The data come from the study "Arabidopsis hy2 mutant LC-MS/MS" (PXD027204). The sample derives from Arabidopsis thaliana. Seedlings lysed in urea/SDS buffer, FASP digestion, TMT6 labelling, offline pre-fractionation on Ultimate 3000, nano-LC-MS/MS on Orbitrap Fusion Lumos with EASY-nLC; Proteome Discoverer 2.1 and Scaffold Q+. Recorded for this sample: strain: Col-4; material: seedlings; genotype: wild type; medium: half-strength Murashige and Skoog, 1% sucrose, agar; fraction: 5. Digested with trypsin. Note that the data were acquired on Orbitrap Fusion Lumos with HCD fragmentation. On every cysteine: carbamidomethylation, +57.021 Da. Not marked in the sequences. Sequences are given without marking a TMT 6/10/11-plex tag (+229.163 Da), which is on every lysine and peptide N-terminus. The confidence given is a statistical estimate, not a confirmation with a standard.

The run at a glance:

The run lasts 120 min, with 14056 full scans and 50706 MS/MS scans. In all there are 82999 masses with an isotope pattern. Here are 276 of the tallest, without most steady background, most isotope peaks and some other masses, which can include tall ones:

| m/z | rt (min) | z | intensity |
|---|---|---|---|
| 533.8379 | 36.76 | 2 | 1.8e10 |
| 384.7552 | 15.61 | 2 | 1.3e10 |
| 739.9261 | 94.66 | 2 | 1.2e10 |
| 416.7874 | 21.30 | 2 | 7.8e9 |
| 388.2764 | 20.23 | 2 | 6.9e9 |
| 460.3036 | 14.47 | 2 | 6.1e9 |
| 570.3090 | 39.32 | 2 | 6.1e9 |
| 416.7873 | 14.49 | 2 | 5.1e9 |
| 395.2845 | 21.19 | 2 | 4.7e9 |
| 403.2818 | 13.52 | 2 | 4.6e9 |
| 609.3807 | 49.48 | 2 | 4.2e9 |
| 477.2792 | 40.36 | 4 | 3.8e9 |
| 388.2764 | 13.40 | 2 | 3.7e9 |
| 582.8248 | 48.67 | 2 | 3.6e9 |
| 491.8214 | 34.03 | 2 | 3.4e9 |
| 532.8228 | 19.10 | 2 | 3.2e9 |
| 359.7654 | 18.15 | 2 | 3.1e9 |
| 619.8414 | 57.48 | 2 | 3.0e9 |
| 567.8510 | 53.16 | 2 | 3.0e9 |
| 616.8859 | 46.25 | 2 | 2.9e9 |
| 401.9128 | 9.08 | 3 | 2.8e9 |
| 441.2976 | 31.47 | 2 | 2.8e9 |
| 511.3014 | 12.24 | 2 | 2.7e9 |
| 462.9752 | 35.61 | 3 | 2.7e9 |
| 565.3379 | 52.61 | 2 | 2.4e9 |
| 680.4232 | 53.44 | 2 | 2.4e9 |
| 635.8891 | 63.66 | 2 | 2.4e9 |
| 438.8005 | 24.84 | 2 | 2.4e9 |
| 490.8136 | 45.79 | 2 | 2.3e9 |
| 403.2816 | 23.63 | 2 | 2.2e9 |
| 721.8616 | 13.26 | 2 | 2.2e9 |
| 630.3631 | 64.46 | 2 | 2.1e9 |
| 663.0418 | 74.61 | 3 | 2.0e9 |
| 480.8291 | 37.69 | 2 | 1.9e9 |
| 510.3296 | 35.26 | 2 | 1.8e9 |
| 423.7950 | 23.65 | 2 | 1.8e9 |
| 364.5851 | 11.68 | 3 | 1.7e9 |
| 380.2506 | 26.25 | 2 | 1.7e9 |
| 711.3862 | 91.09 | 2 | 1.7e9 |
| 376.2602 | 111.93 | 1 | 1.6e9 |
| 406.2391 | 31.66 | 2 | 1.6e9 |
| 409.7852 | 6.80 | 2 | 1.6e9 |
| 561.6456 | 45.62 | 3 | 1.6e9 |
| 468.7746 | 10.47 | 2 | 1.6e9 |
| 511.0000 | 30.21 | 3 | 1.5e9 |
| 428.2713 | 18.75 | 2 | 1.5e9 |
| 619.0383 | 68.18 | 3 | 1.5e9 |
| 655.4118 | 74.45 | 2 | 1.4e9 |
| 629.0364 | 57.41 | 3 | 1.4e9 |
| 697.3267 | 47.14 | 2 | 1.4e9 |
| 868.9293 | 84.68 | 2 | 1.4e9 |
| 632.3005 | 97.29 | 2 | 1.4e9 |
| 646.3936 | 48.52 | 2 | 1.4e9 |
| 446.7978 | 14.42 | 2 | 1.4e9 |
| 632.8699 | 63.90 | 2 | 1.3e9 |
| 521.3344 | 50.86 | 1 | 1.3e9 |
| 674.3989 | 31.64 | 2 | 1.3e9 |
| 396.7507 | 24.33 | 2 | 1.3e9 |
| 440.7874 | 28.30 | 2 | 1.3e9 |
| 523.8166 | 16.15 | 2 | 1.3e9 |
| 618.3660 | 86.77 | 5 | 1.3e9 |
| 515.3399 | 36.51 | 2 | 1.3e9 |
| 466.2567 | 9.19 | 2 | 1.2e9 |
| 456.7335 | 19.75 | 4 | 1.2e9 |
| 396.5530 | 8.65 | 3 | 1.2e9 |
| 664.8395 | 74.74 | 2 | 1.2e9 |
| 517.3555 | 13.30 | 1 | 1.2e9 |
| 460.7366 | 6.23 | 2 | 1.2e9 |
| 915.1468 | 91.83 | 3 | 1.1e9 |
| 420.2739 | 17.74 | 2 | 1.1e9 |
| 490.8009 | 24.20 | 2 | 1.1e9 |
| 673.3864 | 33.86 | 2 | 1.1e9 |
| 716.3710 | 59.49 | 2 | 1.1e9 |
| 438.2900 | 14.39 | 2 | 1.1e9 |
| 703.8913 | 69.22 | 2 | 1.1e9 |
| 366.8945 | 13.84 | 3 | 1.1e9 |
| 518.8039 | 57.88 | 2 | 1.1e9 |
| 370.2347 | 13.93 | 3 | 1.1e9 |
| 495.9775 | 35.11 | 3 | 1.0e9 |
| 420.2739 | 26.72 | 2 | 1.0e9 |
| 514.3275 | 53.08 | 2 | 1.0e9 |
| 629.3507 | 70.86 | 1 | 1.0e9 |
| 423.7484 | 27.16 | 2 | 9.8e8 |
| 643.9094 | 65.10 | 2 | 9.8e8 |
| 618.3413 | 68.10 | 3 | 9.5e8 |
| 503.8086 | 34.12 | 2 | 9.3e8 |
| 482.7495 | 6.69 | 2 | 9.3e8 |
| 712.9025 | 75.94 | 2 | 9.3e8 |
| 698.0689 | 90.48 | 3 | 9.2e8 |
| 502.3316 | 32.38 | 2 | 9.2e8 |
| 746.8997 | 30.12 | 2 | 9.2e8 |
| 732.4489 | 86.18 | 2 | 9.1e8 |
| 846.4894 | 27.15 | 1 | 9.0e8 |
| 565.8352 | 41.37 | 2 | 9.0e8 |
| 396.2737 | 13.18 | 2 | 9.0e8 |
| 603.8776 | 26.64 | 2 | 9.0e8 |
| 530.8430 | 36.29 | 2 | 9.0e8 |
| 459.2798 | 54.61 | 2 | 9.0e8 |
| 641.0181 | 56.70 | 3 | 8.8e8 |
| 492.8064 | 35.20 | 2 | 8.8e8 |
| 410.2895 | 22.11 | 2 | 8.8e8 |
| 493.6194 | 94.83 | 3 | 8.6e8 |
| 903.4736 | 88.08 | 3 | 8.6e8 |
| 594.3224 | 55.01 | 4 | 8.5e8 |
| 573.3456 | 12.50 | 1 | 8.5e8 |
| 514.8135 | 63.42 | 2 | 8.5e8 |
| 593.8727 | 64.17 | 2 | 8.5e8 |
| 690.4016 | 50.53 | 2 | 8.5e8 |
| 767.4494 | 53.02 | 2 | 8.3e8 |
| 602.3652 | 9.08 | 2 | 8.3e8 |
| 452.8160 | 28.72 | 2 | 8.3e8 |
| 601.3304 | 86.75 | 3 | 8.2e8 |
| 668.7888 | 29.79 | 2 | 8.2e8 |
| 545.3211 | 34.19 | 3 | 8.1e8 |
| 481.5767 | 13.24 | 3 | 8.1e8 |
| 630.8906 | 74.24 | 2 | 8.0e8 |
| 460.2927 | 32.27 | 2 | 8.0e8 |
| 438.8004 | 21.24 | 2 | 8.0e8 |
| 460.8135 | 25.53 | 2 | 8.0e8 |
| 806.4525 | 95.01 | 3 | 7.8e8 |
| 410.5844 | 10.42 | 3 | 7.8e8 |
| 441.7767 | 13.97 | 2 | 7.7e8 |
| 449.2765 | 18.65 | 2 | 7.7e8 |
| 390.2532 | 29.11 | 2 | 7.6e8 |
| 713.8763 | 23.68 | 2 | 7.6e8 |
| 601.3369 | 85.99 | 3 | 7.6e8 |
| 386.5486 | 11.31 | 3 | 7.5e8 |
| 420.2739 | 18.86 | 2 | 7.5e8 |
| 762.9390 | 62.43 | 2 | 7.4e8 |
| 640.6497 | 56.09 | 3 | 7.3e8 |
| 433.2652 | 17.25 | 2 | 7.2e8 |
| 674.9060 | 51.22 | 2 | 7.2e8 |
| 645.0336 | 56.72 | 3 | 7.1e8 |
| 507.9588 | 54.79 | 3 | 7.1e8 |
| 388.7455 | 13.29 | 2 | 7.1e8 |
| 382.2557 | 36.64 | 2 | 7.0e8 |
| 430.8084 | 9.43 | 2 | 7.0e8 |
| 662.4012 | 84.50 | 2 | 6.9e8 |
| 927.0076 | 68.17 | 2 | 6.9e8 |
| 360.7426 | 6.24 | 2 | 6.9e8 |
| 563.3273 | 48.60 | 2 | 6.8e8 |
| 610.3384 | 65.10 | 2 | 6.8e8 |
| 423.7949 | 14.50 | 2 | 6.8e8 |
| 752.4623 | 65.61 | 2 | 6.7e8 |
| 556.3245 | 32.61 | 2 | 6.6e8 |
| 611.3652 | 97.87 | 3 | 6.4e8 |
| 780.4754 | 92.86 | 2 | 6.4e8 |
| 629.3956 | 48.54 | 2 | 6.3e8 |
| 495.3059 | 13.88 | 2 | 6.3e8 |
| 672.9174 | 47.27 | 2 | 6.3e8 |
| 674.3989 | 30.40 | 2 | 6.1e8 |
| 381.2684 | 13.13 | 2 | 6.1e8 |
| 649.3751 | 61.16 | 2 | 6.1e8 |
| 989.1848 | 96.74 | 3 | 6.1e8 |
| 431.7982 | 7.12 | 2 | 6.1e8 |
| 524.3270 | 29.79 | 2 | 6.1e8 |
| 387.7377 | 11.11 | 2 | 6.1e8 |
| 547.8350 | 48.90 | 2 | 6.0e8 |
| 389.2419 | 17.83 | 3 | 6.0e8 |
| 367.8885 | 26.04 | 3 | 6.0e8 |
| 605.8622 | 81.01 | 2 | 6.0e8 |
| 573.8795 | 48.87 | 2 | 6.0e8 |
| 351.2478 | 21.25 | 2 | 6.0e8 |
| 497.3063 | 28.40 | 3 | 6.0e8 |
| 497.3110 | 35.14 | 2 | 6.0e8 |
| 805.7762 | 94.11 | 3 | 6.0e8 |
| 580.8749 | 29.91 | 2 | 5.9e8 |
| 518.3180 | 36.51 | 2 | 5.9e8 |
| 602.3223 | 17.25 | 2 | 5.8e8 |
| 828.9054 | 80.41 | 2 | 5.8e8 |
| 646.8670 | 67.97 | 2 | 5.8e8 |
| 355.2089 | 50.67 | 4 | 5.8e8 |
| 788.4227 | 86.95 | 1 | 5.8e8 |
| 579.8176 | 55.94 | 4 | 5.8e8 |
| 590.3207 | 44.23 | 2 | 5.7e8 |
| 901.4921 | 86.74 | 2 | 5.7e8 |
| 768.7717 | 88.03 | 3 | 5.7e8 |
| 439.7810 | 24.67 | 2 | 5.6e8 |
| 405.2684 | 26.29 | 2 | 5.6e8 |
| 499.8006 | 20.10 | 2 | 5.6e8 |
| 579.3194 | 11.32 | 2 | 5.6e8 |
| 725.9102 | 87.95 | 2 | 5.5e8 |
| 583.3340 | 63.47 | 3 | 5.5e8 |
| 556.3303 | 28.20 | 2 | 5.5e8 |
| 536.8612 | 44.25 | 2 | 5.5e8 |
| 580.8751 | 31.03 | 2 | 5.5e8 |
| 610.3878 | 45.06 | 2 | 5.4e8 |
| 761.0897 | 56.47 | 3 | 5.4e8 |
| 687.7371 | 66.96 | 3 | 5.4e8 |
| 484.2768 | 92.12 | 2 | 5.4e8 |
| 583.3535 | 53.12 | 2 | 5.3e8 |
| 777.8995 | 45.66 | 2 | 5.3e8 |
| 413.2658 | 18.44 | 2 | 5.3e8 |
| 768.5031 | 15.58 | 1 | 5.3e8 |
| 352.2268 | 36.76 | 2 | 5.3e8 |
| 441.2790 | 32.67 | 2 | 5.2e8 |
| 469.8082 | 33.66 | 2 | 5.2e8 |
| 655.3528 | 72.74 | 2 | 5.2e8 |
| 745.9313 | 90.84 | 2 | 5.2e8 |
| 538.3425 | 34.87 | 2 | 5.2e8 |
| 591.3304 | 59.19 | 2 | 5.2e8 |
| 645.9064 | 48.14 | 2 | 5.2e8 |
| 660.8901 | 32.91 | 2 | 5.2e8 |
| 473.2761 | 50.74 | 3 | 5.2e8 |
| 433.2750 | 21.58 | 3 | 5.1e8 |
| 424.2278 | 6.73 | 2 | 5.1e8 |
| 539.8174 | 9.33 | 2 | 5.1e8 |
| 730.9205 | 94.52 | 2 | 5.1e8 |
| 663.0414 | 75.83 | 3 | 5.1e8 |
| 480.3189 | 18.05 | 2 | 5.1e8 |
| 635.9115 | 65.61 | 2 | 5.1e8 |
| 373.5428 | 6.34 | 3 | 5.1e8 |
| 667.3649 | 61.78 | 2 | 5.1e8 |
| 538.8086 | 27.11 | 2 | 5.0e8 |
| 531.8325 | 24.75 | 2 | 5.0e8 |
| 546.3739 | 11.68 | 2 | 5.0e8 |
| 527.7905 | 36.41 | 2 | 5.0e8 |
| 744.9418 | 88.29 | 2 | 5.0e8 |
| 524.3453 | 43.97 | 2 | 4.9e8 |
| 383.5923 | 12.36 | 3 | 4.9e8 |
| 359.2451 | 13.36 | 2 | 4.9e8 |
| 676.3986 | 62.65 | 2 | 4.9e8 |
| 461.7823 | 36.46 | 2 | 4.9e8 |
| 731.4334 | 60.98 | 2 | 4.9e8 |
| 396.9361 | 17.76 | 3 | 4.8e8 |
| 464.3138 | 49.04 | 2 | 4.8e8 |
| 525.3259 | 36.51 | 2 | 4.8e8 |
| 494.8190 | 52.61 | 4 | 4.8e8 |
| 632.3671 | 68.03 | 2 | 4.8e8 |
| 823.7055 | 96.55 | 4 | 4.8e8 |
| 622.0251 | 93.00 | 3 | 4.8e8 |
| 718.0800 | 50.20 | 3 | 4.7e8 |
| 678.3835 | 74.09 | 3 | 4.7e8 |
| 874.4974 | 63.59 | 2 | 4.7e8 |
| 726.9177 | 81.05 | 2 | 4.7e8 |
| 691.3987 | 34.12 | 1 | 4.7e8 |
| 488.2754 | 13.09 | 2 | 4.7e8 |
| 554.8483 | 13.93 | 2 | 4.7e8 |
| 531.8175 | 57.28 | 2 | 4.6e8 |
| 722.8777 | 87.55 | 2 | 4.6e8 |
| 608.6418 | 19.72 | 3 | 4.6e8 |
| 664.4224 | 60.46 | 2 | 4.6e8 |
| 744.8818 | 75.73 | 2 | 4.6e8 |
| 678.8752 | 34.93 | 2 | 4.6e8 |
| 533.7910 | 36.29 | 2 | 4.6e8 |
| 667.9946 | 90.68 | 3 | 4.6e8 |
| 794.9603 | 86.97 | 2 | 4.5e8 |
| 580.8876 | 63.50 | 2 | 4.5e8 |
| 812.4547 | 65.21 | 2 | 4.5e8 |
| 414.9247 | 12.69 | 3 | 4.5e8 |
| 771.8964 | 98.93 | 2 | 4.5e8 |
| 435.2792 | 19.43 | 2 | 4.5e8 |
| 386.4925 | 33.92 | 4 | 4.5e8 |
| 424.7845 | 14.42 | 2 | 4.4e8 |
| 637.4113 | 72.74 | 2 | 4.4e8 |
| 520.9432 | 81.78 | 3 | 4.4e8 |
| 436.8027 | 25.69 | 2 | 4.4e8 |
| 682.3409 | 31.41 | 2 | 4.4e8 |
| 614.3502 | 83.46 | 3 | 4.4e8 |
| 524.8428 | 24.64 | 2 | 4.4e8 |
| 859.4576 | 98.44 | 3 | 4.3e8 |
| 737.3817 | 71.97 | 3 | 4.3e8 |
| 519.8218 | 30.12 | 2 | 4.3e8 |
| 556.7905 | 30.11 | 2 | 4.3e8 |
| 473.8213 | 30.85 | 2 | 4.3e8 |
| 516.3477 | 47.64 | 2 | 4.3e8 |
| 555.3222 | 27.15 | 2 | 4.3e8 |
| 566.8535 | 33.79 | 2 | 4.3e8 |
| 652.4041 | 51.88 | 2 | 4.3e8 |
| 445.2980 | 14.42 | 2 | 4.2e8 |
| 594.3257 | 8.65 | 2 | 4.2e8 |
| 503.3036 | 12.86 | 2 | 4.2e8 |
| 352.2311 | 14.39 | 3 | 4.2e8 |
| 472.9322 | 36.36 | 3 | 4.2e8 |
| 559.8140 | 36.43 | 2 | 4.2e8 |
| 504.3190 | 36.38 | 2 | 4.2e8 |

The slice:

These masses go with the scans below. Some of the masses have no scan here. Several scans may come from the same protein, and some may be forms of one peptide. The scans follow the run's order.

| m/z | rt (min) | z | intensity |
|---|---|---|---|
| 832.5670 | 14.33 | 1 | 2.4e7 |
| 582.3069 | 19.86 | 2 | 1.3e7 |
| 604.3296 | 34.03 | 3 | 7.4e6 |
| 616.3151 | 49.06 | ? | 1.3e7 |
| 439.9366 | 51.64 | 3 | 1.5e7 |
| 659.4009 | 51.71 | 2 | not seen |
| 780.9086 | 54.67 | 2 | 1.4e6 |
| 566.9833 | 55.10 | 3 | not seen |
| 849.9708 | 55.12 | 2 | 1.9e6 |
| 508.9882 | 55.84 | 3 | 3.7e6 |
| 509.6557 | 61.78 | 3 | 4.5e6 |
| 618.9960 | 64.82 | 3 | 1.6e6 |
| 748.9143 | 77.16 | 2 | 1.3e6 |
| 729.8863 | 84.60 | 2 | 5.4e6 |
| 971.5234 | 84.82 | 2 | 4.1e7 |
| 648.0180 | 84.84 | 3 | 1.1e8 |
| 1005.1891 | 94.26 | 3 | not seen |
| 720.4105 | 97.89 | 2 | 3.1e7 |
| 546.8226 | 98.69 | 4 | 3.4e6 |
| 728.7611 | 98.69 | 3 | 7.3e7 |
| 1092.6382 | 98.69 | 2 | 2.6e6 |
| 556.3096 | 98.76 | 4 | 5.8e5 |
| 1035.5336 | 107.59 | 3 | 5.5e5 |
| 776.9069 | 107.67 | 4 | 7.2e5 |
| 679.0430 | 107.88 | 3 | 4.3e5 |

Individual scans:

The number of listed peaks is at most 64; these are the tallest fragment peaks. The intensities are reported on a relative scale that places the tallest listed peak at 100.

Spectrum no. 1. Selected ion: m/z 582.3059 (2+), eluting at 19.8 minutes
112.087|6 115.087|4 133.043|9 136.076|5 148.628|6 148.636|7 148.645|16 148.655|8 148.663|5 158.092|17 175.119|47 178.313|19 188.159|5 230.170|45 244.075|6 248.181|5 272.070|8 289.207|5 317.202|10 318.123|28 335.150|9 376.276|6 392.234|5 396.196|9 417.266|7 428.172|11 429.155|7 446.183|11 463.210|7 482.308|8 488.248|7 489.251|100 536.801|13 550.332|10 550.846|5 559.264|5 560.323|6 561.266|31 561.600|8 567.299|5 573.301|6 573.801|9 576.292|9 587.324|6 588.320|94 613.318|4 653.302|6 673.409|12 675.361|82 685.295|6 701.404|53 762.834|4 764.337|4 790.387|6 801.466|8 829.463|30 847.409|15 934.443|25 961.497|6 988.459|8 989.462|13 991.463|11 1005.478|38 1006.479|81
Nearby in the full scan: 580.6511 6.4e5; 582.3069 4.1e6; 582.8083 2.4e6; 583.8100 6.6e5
Hits:
#1 SGDVIQCR	0.99
Fragment matches: {"Imm-R-NH3": 112.087, "Imm-C(cam)": 133.043, "y1-NH3": 158.092, "y1": 175.119, "intact tag": 230.170, "a1": 289.207, "b1": 317.202, "y2-NH3": 318.123, "y2": 335.150, "y3-NH3": 446.183, "y3": 463.210, "b3": 489.251, "y4-NH3": 559.264, "a4": 560.323, "precursor-H2O++": 573.301, "y4": 576.292, "b4": 588.320, "a5": 673.409, "y5": 675.361, "b5": 701.404, "y6": 790.387, "a6": 801.466, "b6": 829.463, "y7": 847.409}

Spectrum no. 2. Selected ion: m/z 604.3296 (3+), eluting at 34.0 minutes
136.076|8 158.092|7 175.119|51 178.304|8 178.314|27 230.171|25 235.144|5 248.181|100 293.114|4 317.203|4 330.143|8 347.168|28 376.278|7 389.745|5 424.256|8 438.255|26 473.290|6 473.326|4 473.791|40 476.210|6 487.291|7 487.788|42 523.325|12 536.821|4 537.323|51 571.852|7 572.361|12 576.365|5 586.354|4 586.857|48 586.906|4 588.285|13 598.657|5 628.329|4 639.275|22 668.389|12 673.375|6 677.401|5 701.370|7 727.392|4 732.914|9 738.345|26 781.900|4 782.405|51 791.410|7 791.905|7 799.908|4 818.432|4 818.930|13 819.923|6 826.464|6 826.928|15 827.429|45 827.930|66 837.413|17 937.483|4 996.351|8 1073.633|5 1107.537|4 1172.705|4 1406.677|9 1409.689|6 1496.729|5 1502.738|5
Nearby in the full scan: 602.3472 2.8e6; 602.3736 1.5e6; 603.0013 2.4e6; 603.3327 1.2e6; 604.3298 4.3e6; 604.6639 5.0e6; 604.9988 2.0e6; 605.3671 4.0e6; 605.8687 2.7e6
Hits: no peptide assigned

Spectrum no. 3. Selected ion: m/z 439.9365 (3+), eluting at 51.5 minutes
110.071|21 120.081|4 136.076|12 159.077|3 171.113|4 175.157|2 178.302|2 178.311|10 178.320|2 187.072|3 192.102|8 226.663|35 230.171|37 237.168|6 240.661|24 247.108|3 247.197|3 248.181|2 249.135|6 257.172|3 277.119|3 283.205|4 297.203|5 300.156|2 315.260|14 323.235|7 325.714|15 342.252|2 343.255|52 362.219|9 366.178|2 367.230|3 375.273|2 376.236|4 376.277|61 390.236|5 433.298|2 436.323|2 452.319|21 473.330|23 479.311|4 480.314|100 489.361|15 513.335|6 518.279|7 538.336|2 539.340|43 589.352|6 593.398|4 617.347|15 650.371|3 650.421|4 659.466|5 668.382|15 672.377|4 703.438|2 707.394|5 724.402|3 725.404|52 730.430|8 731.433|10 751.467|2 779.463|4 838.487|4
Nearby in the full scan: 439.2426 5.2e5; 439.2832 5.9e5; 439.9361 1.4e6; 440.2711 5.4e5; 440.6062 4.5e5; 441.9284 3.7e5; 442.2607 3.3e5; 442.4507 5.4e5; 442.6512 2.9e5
Hits:
#1 LHLGEYK	0.99
Fragment matches: {"Imm-H": 110.071, "Imm-Y": 136.076, "internal GE-CO": 159.077, "internal LG": 171.113, "internal GE": 187.072, "intact tag": 230.171, "b2++": 240.661, "b3++": 297.203, "internal LGE": 300.156, "a1": 315.260, "b4++": 325.714, "b1": 343.255, "y1": 376.277, "b5++": 390.236, "a2": 452.319, "b2": 480.314, "y2": 539.340, "b3": 593.398, "y3-H2O": 650.371, "b4": 650.421, "y3": 668.382, "y4-H2O": 707.394, "y4": 725.404, "a5": 751.467, "b5": 779.463, "y5": 838.487}

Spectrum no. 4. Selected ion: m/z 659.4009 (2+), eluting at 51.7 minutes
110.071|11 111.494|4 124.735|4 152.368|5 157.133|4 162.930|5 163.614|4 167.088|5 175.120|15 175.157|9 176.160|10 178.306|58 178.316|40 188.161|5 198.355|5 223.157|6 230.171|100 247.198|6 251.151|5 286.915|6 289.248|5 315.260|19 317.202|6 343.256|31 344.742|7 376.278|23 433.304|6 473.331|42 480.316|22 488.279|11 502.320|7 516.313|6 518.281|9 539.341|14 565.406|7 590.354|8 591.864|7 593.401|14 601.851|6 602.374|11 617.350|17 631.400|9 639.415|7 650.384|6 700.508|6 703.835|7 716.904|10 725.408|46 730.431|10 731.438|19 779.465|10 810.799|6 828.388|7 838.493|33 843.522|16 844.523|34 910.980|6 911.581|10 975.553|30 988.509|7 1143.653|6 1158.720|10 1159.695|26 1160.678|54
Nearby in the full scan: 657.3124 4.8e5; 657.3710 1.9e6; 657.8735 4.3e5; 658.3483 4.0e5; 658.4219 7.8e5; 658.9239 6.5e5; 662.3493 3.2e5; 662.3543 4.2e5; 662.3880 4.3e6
Same neutral mass as scan 3, in a different charge state and at about the same time. Recurring here: scan 3's b1, b2, b3, b5, y1, y2, y4 and y5.
Hits:
#1 LHLGEYK	0.95
Fragment matches: {"Imm-H": 110.071, "intact tag": 230.171, "a1": 315.260, "b1": 343.256, "y1": 376.278, "b2": 480.316, "y6++": 488.279, "y2": 539.341, "a3": 565.406, "b3": 593.401, "y4": 725.408, "b5": 779.465, "y5": 838.493, "y6": 975.553}
Likely interfering peptide: SSGGVLLPK, 2+, precursor 658.42. Ions: y2 473.331, b4 518.281, b5 617.350, b6 730.431, b7 843.522

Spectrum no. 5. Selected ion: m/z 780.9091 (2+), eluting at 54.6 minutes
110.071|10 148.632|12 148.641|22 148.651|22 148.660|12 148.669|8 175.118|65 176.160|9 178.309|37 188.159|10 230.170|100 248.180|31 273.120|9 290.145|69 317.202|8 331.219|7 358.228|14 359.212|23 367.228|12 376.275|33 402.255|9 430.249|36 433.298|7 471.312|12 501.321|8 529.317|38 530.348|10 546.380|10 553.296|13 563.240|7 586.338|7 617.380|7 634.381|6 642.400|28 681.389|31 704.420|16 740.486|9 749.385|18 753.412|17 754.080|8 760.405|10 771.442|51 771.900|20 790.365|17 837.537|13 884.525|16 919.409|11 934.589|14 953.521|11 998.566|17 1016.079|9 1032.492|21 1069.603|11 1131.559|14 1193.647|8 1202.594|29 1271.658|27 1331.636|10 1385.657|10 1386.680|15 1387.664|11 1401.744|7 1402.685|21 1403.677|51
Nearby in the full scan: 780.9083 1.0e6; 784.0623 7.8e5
Hits:
#1 EAVLELNASDDR	0.99
Fragment matches: {"y1": 175.118, "intact tag": 230.170, "y2-NH3": 273.120, "y2": 290.145, "a1": 331.219, "b1": 359.212, "a2": 402.255, "b2": 430.249, "a3": 501.321, "b3": 529.317, "y5": 563.240, "b4": 642.400, "b5": 771.442, "precursor-H2O++": 771.900, "y7": 790.365, "b6": 884.525, "y8": 919.409, "b7": 998.566, "y9": 1032.492, "b8": 1069.603, "y10": 1131.559, "y11": 1202.594, "b10": 1271.658, "b11": 1386.680}

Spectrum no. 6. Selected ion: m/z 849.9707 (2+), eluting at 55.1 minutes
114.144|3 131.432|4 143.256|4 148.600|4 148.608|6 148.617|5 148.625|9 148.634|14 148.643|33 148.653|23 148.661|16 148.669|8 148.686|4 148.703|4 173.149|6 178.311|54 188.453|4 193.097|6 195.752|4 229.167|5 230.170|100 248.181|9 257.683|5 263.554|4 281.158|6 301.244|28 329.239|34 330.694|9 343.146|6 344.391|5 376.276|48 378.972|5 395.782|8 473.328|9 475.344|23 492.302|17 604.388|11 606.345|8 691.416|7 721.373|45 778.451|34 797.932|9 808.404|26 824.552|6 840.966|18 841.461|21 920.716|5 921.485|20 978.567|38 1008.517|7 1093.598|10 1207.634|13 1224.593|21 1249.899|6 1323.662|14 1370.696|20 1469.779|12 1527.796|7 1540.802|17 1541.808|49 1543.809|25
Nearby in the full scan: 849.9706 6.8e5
Hits:
#1 VYNDSISSEVK	0.99
Fragment matches: {"intact tag": 230.170, "a1": 301.244, "b1": 329.239, "y1": 376.276, "y2": 475.344, "b2": 492.302, "y3": 604.388, "b3": 606.345, "y4": 691.416, "b4": 721.373, "y5": 778.451, "b5": 808.404, "precursor-H2O++": 840.966, "precursor-NH3++": 841.461, "b6": 921.485, "y7": 978.567, "b7": 1008.517, "y8": 1093.598, "y9": 1207.634, "b9": 1224.593, "b10": 1323.662, "y10": 1370.696}

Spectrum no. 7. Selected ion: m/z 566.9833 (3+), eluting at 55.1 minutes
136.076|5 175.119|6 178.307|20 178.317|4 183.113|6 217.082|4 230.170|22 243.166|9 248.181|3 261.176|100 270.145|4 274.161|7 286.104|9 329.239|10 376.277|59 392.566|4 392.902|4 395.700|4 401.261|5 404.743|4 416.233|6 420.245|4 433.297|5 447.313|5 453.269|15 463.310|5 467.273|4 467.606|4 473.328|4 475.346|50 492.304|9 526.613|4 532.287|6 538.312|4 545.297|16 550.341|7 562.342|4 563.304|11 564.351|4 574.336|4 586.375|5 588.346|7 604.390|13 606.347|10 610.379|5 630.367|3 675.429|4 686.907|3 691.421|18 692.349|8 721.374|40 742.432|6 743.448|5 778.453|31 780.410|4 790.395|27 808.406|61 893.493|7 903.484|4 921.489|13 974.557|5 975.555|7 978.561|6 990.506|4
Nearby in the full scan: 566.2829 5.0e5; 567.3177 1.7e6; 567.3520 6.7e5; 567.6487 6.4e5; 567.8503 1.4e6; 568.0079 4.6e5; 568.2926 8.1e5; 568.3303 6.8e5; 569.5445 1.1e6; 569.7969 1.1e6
The same neutral mass as scan 6, at another charge and at about the same time. The peaks in common include that scan's b5, b6, y1, y2, y3, y4, y5 and y7.
Hits:
#1 VYNDSISSEVK	0.99
Fragment matches: {"Imm-Y": 136.076, "internal SE": 217.082, "intact tag": 230.170, "b1": 329.239, "y1": 376.277, "y2": 475.346, "b2": 492.304, "y3-H2O": 586.375, "y3": 604.390, "b3": 606.347, "y4": 691.421, "b4": 721.374, "y5": 778.453, "a5": 780.410, "b5-H2O": 790.395, "b5": 808.406, "a6": 893.493, "b6-H2O": 903.484, "b6": 921.489, "y7": 978.561, "b7-H2O": 990.506}

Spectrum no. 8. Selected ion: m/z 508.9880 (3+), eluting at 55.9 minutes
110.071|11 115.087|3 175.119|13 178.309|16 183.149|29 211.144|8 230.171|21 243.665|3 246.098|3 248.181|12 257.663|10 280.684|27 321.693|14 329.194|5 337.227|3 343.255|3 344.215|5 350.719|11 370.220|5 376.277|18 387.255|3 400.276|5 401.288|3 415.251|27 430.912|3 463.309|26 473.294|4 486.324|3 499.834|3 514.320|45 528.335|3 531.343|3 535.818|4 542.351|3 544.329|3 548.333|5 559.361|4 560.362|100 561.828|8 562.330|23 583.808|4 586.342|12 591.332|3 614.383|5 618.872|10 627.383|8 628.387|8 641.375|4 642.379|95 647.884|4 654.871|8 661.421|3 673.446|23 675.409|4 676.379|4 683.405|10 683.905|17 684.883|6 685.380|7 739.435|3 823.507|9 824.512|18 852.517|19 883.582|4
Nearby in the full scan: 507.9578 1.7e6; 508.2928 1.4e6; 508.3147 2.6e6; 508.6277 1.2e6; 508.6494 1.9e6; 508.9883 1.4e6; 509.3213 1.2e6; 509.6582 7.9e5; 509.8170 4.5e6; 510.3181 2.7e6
Hits:
#1 NAVQPILPSK	0.99
Fragment matches: {"internal PI-CO": 183.149, "internal PI": 211.144, "intact tag": 230.171, "y3++": 280.684, "y4++": 337.227, "b1": 344.215, "y1": 376.277, "a2": 387.255, "b2": 415.251, "y2": 463.309, "a3": 486.324, "b3": 514.320, "y3-H2O": 542.351, "y3": 560.362, "a4": 614.383, "b4": 642.379, "y4": 673.446, "b5": 739.435, "b6": 852.517, "y6": 883.582}
Likely interfering peptide: GLSGRPVPEILR, 3+, precursor 508.32. Ions: y1 175.119, b2 400.276, y3 401.288, b4 544.329, y5 627.383, y7 823.507

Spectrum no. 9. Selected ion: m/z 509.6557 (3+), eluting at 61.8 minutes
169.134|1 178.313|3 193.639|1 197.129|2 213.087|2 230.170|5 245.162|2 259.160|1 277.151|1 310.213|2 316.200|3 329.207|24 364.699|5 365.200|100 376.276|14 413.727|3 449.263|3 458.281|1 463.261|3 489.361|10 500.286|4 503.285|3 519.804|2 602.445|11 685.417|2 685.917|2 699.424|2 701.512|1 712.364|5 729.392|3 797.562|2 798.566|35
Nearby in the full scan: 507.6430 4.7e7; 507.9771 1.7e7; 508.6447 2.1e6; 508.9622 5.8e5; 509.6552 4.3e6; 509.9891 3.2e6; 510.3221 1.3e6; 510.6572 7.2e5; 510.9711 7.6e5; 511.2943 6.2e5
Hits:
#1 RMPDPVLIK	0.99
Fragment matches: {"internal PV-CO": 169.134, "b1++": 193.639, "internal PV": 197.129, "internal PD": 213.087, "intact tag": 230.170, "b2++": 259.160, "internal PVL": 310.213, "b4++": 365.200, "y1": 376.276, "b5++": 413.727, "b6++": 463.261, "y2": 489.361, "b2-NH3": 500.286, "b7++": 519.804, "y3": 602.445, "y4": 701.512, "b4-NH3": 712.364, "b4": 729.392, "y5": 798.566}

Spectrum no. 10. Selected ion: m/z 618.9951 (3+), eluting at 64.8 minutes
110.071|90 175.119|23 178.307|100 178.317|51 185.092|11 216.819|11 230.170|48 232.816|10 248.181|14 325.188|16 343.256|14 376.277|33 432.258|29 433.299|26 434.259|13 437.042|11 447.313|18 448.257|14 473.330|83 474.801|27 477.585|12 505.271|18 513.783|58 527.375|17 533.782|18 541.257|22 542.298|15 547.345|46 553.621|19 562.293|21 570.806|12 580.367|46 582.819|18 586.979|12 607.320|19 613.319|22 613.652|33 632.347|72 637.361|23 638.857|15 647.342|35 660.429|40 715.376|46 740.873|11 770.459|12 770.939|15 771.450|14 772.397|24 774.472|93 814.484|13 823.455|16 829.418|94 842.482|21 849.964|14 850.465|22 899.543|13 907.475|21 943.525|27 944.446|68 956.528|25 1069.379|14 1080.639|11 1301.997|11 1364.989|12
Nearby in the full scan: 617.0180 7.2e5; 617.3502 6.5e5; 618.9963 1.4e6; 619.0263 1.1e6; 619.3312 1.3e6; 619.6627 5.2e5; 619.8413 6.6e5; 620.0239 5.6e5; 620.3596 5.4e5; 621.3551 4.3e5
Hits:
#1 FGILNHDGGPGEGLSR	0.99
Fragment matches: {"Imm-H": 110.071, "y1": 175.119, "intact tag": 230.170, "y4": 432.258, "b2": 434.259, "b7-NH3++": 505.271, "b7++": 513.783, "b8-NH3++": 533.782, "y11++": 541.257, "b8++": 542.298, "b3": 547.345, "b9-NH3++": 562.293, "b9++": 570.806, "precursor-NH3+++": 613.319, "precursor-NH3+++ iso1": 613.652, "b4": 660.429, "y7": 715.376, "b13++": 740.873, "y8": 772.397, "b5": 774.472, "y9": 829.418, "y10": 944.446}
Likely interfering peptide: TATEPLNPSELPK, 3+, precursor 619.03. Ions: y1 376.277, y2 473.330, b4 632.347, b6 842.482, y6 899.543, b7 956.528

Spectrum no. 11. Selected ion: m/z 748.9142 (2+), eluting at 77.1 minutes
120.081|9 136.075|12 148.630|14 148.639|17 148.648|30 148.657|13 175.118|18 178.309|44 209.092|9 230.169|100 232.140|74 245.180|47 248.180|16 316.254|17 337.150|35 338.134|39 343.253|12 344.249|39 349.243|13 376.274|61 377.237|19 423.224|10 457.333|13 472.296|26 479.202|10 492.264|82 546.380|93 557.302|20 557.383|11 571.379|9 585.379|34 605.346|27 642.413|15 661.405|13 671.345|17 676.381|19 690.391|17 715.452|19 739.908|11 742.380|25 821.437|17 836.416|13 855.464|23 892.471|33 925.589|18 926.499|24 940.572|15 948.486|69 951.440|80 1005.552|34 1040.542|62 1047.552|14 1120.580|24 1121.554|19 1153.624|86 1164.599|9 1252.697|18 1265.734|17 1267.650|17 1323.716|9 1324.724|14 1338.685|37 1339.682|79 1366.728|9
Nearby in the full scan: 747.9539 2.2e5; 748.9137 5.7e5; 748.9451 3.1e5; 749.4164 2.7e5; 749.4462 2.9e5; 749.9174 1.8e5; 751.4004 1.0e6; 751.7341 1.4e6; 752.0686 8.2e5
Hits:
#1 FDIACDGLK	0.99
Fragment matches: {"Imm-F": 120.081, "intact tag": 230.169, "a1": 349.243, "y1": 376.274, "b1": 377.237, "b2": 492.264, "y3": 546.380, "b3": 605.346, "y4": 661.405, "b4": 676.381, "precursor-H2O++": 739.908, "y5": 821.437, "b5": 836.416, "y6": 892.471, "b6": 951.440, "y7": 1005.552, "y8": 1120.580, "b8": 1121.554}

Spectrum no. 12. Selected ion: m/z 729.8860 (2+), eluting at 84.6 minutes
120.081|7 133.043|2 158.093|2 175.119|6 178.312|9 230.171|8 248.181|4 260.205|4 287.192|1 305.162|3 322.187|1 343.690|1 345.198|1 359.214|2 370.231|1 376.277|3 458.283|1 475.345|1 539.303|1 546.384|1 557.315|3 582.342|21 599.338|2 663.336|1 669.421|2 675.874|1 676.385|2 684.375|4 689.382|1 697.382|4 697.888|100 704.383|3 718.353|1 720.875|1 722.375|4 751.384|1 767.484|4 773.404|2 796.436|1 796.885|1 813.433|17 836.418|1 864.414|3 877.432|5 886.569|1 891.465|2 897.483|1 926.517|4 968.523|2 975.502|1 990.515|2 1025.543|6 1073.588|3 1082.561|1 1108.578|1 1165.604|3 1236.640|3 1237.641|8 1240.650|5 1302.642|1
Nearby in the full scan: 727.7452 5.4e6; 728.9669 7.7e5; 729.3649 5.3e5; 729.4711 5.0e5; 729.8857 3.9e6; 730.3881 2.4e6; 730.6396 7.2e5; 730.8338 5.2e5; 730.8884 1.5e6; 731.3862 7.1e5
Hits:
#1 GM[Oxidation]GATVDLFFR	0.99
Fragment matches: {"Imm-F": 120.081, "y1-NH3": 158.093, "y1": 175.119, "intact tag": 230.171, "b1": 287.192, "y2-NH3": 305.162, "y2": 322.187, "b2-CH4SO": 370.231, "y4": 582.342, "b5-CH4SO": 599.338, "b5": 663.336, "precursor-CH4SO++": 697.888, "precursor-H2O++": 720.875, "y6": 796.436, "b7-CH4SO": 813.433, "b7": 877.432, "y7": 897.483, "b8-CH4SO": 926.517, "y8": 968.523, "b8": 990.515, "y9": 1025.543, "b9-CH4SO": 1073.588, "y10-CH4SO": 1108.578}

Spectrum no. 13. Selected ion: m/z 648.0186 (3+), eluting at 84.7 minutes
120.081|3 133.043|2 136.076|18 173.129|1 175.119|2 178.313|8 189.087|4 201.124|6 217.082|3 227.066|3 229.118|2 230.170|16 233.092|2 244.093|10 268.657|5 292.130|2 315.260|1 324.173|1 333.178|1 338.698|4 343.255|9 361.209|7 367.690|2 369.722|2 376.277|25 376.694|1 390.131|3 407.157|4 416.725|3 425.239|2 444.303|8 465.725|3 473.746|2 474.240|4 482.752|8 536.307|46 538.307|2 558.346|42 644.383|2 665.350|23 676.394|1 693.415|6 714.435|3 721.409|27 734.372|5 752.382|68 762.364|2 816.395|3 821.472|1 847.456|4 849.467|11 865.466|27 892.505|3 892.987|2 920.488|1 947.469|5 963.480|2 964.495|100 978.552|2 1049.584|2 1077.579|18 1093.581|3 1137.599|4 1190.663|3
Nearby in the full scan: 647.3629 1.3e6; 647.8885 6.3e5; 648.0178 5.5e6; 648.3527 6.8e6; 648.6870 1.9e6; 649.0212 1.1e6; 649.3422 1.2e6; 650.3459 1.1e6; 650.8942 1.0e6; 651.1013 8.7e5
Hits:
#1 LTNYQDILSECK	0.99
Fragment matches: {"Imm-C(cam)": 133.043, "Imm-Y": 136.076, "internal LS-CO": 173.129, "internal SE-CO": 189.087, "internal LS": 201.124, "internal SE": 217.082, "internal DI": 229.118, "intact tag": 230.170, "internal QD": 244.093, "y2++": 268.657, "internal YQ": 292.130, "a1": 315.260, "y3-H2O++": 324.173, "y3++": 333.178, "b1": 343.255, "y4-H2O++": 367.690, "y1": 376.277, "y4++": 376.694, "internal YQD": 407.157, "b2": 444.303, "y2": 536.307, "b3": 558.346, "y3": 665.350, "a4": 693.415, "b4": 721.409, "y4-H2O": 734.372, "y4": 752.382, "a5": 821.472, "y5-H2O": 847.456, "b5": 849.467, "y5": 865.466, "b6-NH3": 947.469, "b6": 964.495, "y6": 978.552, "a7": 1049.584, "b7": 1077.579, "y7": 1093.581, "b8": 1190.663}

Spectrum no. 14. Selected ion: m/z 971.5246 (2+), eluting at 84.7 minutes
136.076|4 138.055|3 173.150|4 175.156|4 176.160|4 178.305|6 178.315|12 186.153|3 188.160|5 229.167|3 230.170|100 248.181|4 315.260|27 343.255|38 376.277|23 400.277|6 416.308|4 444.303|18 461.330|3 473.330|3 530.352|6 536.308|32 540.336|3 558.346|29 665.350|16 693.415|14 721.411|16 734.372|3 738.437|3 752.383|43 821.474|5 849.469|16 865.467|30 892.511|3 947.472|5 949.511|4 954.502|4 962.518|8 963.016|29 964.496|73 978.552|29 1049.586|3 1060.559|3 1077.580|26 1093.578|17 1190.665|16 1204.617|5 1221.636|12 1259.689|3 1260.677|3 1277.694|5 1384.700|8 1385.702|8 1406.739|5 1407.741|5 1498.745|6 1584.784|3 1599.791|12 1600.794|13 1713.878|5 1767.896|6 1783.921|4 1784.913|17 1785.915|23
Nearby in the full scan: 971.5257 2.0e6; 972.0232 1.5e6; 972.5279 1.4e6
Same neutral mass as scan 13, at another charge and at about the same time. Recurring here: scan 13's b8, y1, y2, y3, y4, y5, y6 and y7.
Hits:
#1 LTNYQDILSECK	0.99
Fragment matches: {"Imm-Y": 136.076, "intact tag": 230.170, "a1": 315.260, "b1": 343.255, "y1": 376.277, "a2": 416.308, "b2": 444.303, "a3": 530.352, "y2": 536.308, "b3-H2O": 540.336, "b3": 558.346, "y3": 665.350, "a4": 693.415, "b4": 721.411, "y4-H2O": 734.372, "y4": 752.383, "a5": 821.474, "b5": 849.469, "y5": 865.467, "b6-NH3": 947.472, "precursor-H2O++": 962.518, "precursor-NH3++": 963.016, "b6": 964.496, "y6": 978.552, "a7": 1049.586, "b7-NH3": 1060.559, "b7": 1077.580, "y7": 1093.578, "b8": 1190.665, "y8-NH3": 1204.617, "y8": 1221.636, "b9-H2O": 1259.689, "b9-NH3": 1260.677, "b9": 1277.694, "y9": 1384.700, "y9 iso1": 1385.702, "b10": 1406.739, "b10 iso1": 1407.741, "y10": 1498.745, "y11": 1599.791, "y11 iso1": 1600.794}

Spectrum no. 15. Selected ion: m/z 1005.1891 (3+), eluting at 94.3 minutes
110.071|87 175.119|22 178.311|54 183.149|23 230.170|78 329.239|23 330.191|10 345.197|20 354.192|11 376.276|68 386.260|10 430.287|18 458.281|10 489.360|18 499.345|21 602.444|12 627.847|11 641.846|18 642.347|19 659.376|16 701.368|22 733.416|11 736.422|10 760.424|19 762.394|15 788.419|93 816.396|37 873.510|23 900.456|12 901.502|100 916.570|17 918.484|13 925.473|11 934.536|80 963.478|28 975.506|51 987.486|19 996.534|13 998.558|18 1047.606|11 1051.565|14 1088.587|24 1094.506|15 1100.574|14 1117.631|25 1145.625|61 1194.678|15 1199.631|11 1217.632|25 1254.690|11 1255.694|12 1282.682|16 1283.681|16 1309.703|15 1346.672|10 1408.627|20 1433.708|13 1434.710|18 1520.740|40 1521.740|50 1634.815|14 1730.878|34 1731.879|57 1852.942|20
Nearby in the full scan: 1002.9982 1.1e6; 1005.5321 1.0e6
Hits:
#1 VGICELPFHPISSEEIGGVGGTCVIR with an M+1 precursor	0.99
Fragment matches: {"Imm-H": 110.071, "y1": 175.119, "intact tag": 230.170, "b1": 329.239, "b2": 386.260, "b3": 499.345, "b9++": 641.846, "b9++ iso1": 642.347, "b4": 659.376, "a5": 760.424, "y7": 762.394, "b5": 788.419, "a6": 873.510, "b6": 901.502, "y9": 918.484, "y18-H2O++": 925.473, "y10": 975.506, "b7": 998.558, "y11": 1088.587, "a8": 1117.631, "b8": 1145.625, "y12-H2O": 1199.631, "y12": 1217.632, "a9": 1254.690, "a9 iso1": 1255.694, "b9": 1282.682, "b9 iso1": 1283.681, "y13": 1346.672, "y14": 1433.708, "y14 iso1": 1434.710, "y15": 1520.740, "y15 iso1": 1521.740, "y17": 1730.878, "y17 iso1": 1731.879}

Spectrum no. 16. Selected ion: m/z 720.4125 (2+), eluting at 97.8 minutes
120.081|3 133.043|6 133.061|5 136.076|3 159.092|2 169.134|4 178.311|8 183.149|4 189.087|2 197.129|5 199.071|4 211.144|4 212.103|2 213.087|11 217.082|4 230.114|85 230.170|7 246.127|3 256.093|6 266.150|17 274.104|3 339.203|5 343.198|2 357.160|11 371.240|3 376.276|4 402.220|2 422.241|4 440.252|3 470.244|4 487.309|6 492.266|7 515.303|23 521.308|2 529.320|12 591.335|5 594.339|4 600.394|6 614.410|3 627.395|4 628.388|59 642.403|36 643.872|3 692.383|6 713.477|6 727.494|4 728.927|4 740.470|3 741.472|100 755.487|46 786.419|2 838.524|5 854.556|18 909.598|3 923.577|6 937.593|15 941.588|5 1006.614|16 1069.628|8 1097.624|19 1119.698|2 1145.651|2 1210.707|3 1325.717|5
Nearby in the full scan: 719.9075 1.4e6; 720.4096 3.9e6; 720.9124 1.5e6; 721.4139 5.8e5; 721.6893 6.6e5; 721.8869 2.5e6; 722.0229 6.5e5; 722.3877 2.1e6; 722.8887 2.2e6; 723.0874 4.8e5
Hits:
#1 DGLILPVCIPN	0.99
Fragment matches: {"Imm-C(cam)": 133.043, "y1": 133.061, "internal PV-CO": 169.134, "internal LP-CO": 183.149, "internal PV": 197.129, "internal LP": 211.144, "y2-H2O": 212.103, "y2-NH3": 213.087, "y2": 230.114, "intact tag": 230.170, "y3": 343.198, "internal PVC": 357.160, "b2": 402.220, "internal LPVC": 470.244, "a3": 487.309, "b3": 515.303, "a4": 600.394, "b4": 628.388, "a5": 713.477, "b5": 741.472, "b6": 838.524, "a7": 909.598, "b7": 937.593, "a8": 1069.628, "b8": 1097.624, "b9": 1210.707}

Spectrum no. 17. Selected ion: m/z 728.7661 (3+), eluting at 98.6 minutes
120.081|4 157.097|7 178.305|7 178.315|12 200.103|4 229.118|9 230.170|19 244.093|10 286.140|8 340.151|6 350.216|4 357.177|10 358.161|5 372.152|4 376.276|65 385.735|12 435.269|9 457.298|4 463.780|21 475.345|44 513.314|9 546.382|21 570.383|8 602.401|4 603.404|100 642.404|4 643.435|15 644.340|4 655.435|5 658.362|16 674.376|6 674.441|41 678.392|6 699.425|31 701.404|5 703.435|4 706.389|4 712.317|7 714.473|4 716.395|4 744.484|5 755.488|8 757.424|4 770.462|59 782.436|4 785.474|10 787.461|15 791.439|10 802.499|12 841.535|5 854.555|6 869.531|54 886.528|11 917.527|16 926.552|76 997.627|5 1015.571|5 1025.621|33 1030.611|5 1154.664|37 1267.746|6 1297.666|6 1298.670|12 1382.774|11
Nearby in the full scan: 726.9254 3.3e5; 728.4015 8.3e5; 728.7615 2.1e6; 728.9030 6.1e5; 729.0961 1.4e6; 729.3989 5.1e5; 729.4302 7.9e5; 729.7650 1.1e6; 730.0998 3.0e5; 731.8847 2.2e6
Hits:
#1 LNLEAVGVELDQAGAVK	0.90
Fragment matches: {"internal VG": 157.097, "internal QA": 200.103, "internal VE": 229.118, "intact tag": 230.170, "internal DQ": 244.093, "internal GVE": 286.140, "internal ELD-H2O": 340.151, "internal NLE": 357.177, "internal ELD": 358.161, "internal DQAG": 372.152, "y1": 376.276, "b2": 457.298, "y2": 475.345, "y3": 546.382, "b3": 570.383, "y4": 603.404, "y5": 674.441, "b4": 699.425, "b5": 770.462, "y6-NH3": 785.474, "y6": 802.499, "a6": 841.535, "b6": 869.531, "y7": 917.527, "b7": 926.552, "a8": 997.627, "b8": 1025.621, "y8": 1030.611, "b9": 1154.664, "b10": 1267.746, "b11": 1382.774}

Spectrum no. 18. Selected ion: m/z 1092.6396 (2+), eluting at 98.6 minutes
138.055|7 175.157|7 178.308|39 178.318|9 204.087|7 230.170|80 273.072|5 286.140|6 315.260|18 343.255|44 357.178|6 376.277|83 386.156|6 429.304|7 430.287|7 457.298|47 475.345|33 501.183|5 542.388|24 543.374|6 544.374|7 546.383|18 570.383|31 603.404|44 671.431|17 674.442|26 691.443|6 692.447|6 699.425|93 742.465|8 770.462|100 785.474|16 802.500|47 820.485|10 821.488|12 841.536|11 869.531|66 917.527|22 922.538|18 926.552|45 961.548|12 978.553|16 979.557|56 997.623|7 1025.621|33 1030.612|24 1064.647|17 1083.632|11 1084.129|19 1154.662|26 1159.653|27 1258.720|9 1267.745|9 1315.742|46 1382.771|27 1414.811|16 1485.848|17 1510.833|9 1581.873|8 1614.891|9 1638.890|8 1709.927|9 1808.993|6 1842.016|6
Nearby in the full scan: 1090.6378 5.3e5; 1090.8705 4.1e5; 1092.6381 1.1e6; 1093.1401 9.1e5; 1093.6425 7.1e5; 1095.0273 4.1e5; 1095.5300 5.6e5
Same neutral mass as scan 17, in a different charge state and at about the same time. Shared peaks include scan 17's y1, y2, y3, y4, y5, y6, y7 and y8.
Hits:
#1 LNLEAVGVELDQAGAVK	0.99
Fragment matches: {"intact tag": 230.170, "internal GVE": 286.140, "a1": 315.260, "b1": 343.255, "internal NLE": 357.178, "y1": 376.277, "a2": 429.304, "b2": 457.298, "y2": 475.345, "a3": 542.388, "y3": 546.383, "b3": 570.383, "y4": 603.404, "a4": 671.431, "y5": 674.442, "b4": 699.425, "a5": 742.465, "b5": 770.462, "y6-NH3": 785.474, "y6": 802.500, "a6": 841.536, "b6": 869.531, "y7": 917.527, "b7": 926.552, "a8": 997.623, "b8": 1025.621, "y8": 1030.612, "precursor-H2O++": 1083.632, "precursor-NH3++": 1084.129, "b9": 1154.662, "y9": 1159.653, "y10": 1258.720, "b10": 1267.745, "y11": 1315.742, "b11": 1382.771, "y12": 1414.811, "y13": 1485.848, "b12": 1510.833, "b13": 1581.873, "y14": 1614.891, "b14": 1638.890, "b15": 1709.927, "b16": 1808.993, "y16": 1842.016}

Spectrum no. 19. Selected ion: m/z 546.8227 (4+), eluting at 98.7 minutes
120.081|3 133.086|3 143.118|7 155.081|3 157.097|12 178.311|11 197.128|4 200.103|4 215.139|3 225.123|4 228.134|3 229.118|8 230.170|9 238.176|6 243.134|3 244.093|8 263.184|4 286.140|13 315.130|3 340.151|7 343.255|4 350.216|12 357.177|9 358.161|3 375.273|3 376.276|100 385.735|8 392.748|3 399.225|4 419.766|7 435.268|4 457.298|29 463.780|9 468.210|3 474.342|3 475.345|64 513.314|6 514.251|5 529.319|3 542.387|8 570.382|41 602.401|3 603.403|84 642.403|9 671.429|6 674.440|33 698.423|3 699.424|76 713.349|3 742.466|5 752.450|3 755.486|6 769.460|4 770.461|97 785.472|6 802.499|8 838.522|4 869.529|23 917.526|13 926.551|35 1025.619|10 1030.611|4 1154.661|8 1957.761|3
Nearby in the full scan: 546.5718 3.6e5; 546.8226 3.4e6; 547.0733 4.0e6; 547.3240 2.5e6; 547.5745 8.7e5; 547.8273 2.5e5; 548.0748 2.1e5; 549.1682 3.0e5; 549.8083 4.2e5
Same neutral mass as scan 18, at another charge and at about the same time. Shared peaks include that scan's b9, y1, y2, y4, y5, y6, y7 and y8.
Hits:
#1 LNLEAVGVELDQAGAVK	0.99
Fragment matches: {"internal VG": 157.097, "internal QA": 200.103, "internal LE-CO": 215.139, "internal LE-H2O": 225.123, "internal NL": 228.134, "internal VE": 229.118, "intact tag": 230.170, "y2++": 238.176, "internal LE": 243.134, "internal DQ": 244.093, "internal GVE": 286.140, "internal DQA": 315.130, "internal ELD-H2O": 340.151, "b1": 343.255, "internal NLE": 357.177, "internal ELD": 358.161, "y1": 376.276, "internal GVEL": 399.225, "b2": 457.298, "y2": 475.345, "a3": 542.387, "b3": 570.382, "y4": 603.403, "a4": 671.429, "y5": 674.440, "b4": 699.424, "a5": 742.466, "b5-H2O": 752.450, "b5": 770.461, "y6-NH3": 785.472, "y6": 802.499, "b6": 869.529, "y7": 917.526, "b7": 926.551, "b8": 1025.619, "y8": 1030.611, "b9": 1154.661}

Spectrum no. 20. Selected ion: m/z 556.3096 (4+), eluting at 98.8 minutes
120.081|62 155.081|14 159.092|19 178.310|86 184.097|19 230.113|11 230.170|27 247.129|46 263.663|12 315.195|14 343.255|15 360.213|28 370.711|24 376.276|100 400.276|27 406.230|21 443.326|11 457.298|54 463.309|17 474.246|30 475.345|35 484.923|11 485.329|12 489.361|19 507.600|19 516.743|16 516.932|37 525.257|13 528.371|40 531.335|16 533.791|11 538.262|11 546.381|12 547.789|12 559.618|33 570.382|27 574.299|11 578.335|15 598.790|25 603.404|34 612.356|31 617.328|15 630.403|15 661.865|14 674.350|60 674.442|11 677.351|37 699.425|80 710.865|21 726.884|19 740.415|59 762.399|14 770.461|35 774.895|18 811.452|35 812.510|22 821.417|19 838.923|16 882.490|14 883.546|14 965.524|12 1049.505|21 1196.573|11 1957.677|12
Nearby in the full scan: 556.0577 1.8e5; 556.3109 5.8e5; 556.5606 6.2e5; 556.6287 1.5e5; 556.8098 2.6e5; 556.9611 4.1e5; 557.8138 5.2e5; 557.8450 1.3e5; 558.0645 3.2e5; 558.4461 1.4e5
Compared with scan 17, the neutral mass is about 37.93 Da heavier. Shared peaks include that scan's b3, b4, b5, y1, y2, y3, y4 and y5.
Hits:
#1 LNLEAVGVELDQAGAVK with a calcium ion in place of two protons (+37.947 Da); the site is not settled	0.90
Fragment matches: {"intact tag": 230.170, "b1": 343.255, "y1": 376.276, "b2": 457.298, "y2": 475.345, "y3-H2O": 528.371, "y3": 546.381, "b3": 570.382, "y4": 603.404, "y5": 674.442, "y11++": 677.351, "b4": 699.425, "y12++": 726.884, "y13++": 762.399, "b5": 770.461}

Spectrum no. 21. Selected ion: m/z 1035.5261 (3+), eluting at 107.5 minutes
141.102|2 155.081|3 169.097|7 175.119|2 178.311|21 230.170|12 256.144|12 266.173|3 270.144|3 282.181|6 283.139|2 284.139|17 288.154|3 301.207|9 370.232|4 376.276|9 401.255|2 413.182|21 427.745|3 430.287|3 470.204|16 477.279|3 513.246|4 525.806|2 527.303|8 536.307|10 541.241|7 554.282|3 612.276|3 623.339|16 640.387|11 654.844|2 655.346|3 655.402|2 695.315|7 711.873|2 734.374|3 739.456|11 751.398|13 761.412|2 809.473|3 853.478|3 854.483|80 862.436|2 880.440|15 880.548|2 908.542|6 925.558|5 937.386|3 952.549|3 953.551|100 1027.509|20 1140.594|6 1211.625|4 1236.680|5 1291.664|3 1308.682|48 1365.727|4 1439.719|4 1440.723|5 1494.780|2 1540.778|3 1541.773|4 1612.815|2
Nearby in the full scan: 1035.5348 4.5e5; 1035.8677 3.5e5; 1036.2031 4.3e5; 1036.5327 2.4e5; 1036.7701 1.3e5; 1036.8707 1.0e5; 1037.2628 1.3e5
Hits:
#1 APELVDVPWEGAATMPALFEQSCK	0.90
Fragment matches: {"internal PA-CO": 141.102, "internal PA": 169.097, "intact tag": 230.170, "internal PW-CO": 256.144, "internal PAL": 282.181, "internal PW": 284.139, "b1": 301.207, "y1": 376.276, "internal PWE": 413.182, "internal PWEG": 470.204, "b3": 527.303, "y2": 536.307, "internal PWEGA": 541.241, "internal PELVD": 554.282, "internal PWEGAA": 612.276, "y3": 623.339, "b4": 640.387, "y9++": 654.844, "y9++ iso1": 655.346, "y4-NH3": 734.374, "b5": 739.456, "y4": 751.398, "b6": 854.483, "y5-H2O": 862.436, "y5": 880.440, "a7": 925.558, "b7": 953.551, "y6": 1027.509, "y7": 1140.594, "y8": 1211.625, "b9": 1236.680, "y9-NH3": 1291.664, "y9": 1308.682, "b10": 1365.727, "y10": 1439.719, "y10 iso1": 1440.723, "y11": 1540.778, "y11 iso1": 1541.773}

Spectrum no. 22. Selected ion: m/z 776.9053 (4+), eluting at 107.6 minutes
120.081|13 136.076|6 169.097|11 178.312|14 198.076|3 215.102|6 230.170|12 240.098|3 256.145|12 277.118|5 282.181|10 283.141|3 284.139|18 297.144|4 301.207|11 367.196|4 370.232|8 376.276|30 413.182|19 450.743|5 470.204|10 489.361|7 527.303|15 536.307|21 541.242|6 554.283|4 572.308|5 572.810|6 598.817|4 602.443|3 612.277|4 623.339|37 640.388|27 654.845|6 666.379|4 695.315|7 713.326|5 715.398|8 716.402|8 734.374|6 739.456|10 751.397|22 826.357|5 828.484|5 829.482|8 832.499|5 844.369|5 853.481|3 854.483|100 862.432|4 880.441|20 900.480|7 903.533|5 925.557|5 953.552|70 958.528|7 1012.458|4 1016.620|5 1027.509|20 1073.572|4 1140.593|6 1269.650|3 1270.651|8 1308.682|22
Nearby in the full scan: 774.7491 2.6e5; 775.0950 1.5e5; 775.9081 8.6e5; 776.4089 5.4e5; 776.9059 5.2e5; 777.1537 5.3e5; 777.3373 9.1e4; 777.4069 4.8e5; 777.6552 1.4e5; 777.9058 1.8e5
The same neutral mass as scan 21, in a different charge state and at about the same time. Recurring here: that scan's y2, y3, y4, y5, y6, y7, y9 and y9++.
Hits:
#1 APELVDVPWEGAATMPALFEQSCK	0.99
Fragment matches: {"Imm-F": 120.081, "internal PA": 169.097, "internal VD": 215.102, "intact tag": 230.170, "internal PW-CO": 256.145, "internal FE": 277.118, "internal PAL": 282.181, "internal PW": 284.139, "b1": 301.207, "y4-H2O++": 367.196, "y1": 376.276, "internal PWE": 413.182, "internal PWEG": 470.204, "b3": 527.303, "y2": 536.307, "internal PWEGA": 541.242, "internal PELVD": 554.283, "internal PWEGAA": 612.277, "y3": 623.339, "b4": 640.388, "y9++": 654.845, "y4-NH3": 734.374, "b5": 739.456, "y4": 751.397, "b6": 854.483, "y5-H2O": 862.432, "y5": 880.441, "a7": 925.557, "b7": 953.552, "y6": 1027.509, "y7": 1140.593, "y9": 1308.682}
Likely interfering peptide: NPLNYAQVSVLADDILK, 3+, precursor 777.78. Ions: y2 489.361, y3 602.443, y5 832.499, y6 903.533, y7 1016.620

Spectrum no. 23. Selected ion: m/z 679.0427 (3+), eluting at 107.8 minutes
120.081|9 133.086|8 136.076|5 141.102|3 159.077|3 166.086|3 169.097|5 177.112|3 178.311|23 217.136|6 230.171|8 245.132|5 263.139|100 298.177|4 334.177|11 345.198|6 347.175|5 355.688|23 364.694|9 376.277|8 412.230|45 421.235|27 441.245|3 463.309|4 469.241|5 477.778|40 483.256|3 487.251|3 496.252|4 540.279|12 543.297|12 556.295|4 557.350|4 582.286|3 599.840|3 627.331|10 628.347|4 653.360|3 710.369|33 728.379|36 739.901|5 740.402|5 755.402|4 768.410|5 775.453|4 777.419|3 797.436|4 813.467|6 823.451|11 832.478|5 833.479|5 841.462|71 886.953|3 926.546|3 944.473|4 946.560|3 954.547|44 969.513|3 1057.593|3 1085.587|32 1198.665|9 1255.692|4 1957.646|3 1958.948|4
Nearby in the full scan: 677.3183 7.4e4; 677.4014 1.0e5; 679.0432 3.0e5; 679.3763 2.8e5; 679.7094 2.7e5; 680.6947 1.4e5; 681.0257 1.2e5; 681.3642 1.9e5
Hits: unassigned

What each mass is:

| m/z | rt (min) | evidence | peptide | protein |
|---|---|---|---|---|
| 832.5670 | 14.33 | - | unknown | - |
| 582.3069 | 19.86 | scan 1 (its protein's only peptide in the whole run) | SGDVIQCR | NRPB12 (rests on one peptide) |
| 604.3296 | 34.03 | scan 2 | unknown | - |
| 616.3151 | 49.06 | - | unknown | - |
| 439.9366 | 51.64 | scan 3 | LHLGEYK | LACS8 |
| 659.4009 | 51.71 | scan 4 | LHLGEYK | LACS8 |
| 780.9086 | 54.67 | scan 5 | EAVLELNASDDR | RFC2 |
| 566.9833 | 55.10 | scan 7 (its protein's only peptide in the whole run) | VYNDSISSEVK | At4g11060 (rests on one peptide) |
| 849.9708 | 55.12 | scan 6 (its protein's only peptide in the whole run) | VYNDSISSEVK | At4g11060 (rests on one peptide) |
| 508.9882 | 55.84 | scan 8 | NAVQPILPSK | LACS8 |
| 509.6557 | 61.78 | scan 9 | RMPDPVLIK | PDX12 |
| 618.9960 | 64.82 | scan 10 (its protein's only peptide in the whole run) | FGILNHDGGPGEGLSR | Uncharacterized protein (A0A5S9XE43) (rests on one peptide) |
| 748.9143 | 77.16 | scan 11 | FDIACDGLK | RFC2 |
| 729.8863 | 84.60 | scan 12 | GM[Oxidation]GATVDLFFR | At3g24170 |
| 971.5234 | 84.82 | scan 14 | LTNYQDILSECK | Uncharacterized GPI-anchored protein At5g19230-like domain-containing protein (A0A178WIR6) |
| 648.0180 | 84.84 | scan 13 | LTNYQDILSECK | Uncharacterized GPI-anchored protein At5g19230-like domain-containing protein (A0A178WIR6) |
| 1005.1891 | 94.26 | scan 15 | VGICELPFHPISSEEIGGVGGTCVIR with an M+1 precursor | At3g24170 |
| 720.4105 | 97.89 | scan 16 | DGLILPVCIPN | Uncharacterized GPI-anchored protein At5g19230-like domain-containing protein (A0A178WIR6) |
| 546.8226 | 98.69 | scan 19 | LNLEAVGVELDQAGAVK | At3g24170 |
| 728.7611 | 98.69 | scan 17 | LNLEAVGVELDQAGAVK | At3g24170 |
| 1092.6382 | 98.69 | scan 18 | LNLEAVGVELDQAGAVK | At3g24170 |
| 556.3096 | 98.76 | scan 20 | LNLEAVGVELDQAGAVK + a calcium ion in place of two protons (+37.947 Da) (site open) | At3g24170 |
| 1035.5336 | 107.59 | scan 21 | APELVDVPWEGAATMPALFEQSCK | LACS8 |
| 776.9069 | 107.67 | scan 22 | APELVDVPWEGAATMPALFEQSCK | LACS8 |
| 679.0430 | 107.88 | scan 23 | unknown | - |

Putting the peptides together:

- Scans 3, 4, 8, 21 and 22: 3 peptides of Long chain acyl-CoA synthetase 8 (LACS8, Q9SJD4). These scans cover residues 69-92, 122-128 and 264-273 of its 720 residues.
- Scans 5 and 11: 2 peptides of Replication factor C subunit 2 (RFC2, Q9CAM7). These scans cover residues 79-90 and 254-262 of its 333 residues.
- Scans 12, 15, 17, 18, 19 and 20: 3 peptides of Glutathione reductase, cytosolic (At3g24170, P48641). These scans cover residues 51-76, 224-234 and 305-321 of its 499 residues.
- Scans 13, 14 and 16: 2 peptides of Uncharacterized GPI-anchored protein At5g19230-like domain-containing protein (AXX17_At1g49350, A0A178WIR6). These scans cover residues 91-102 and 110-120 of its 200 residues.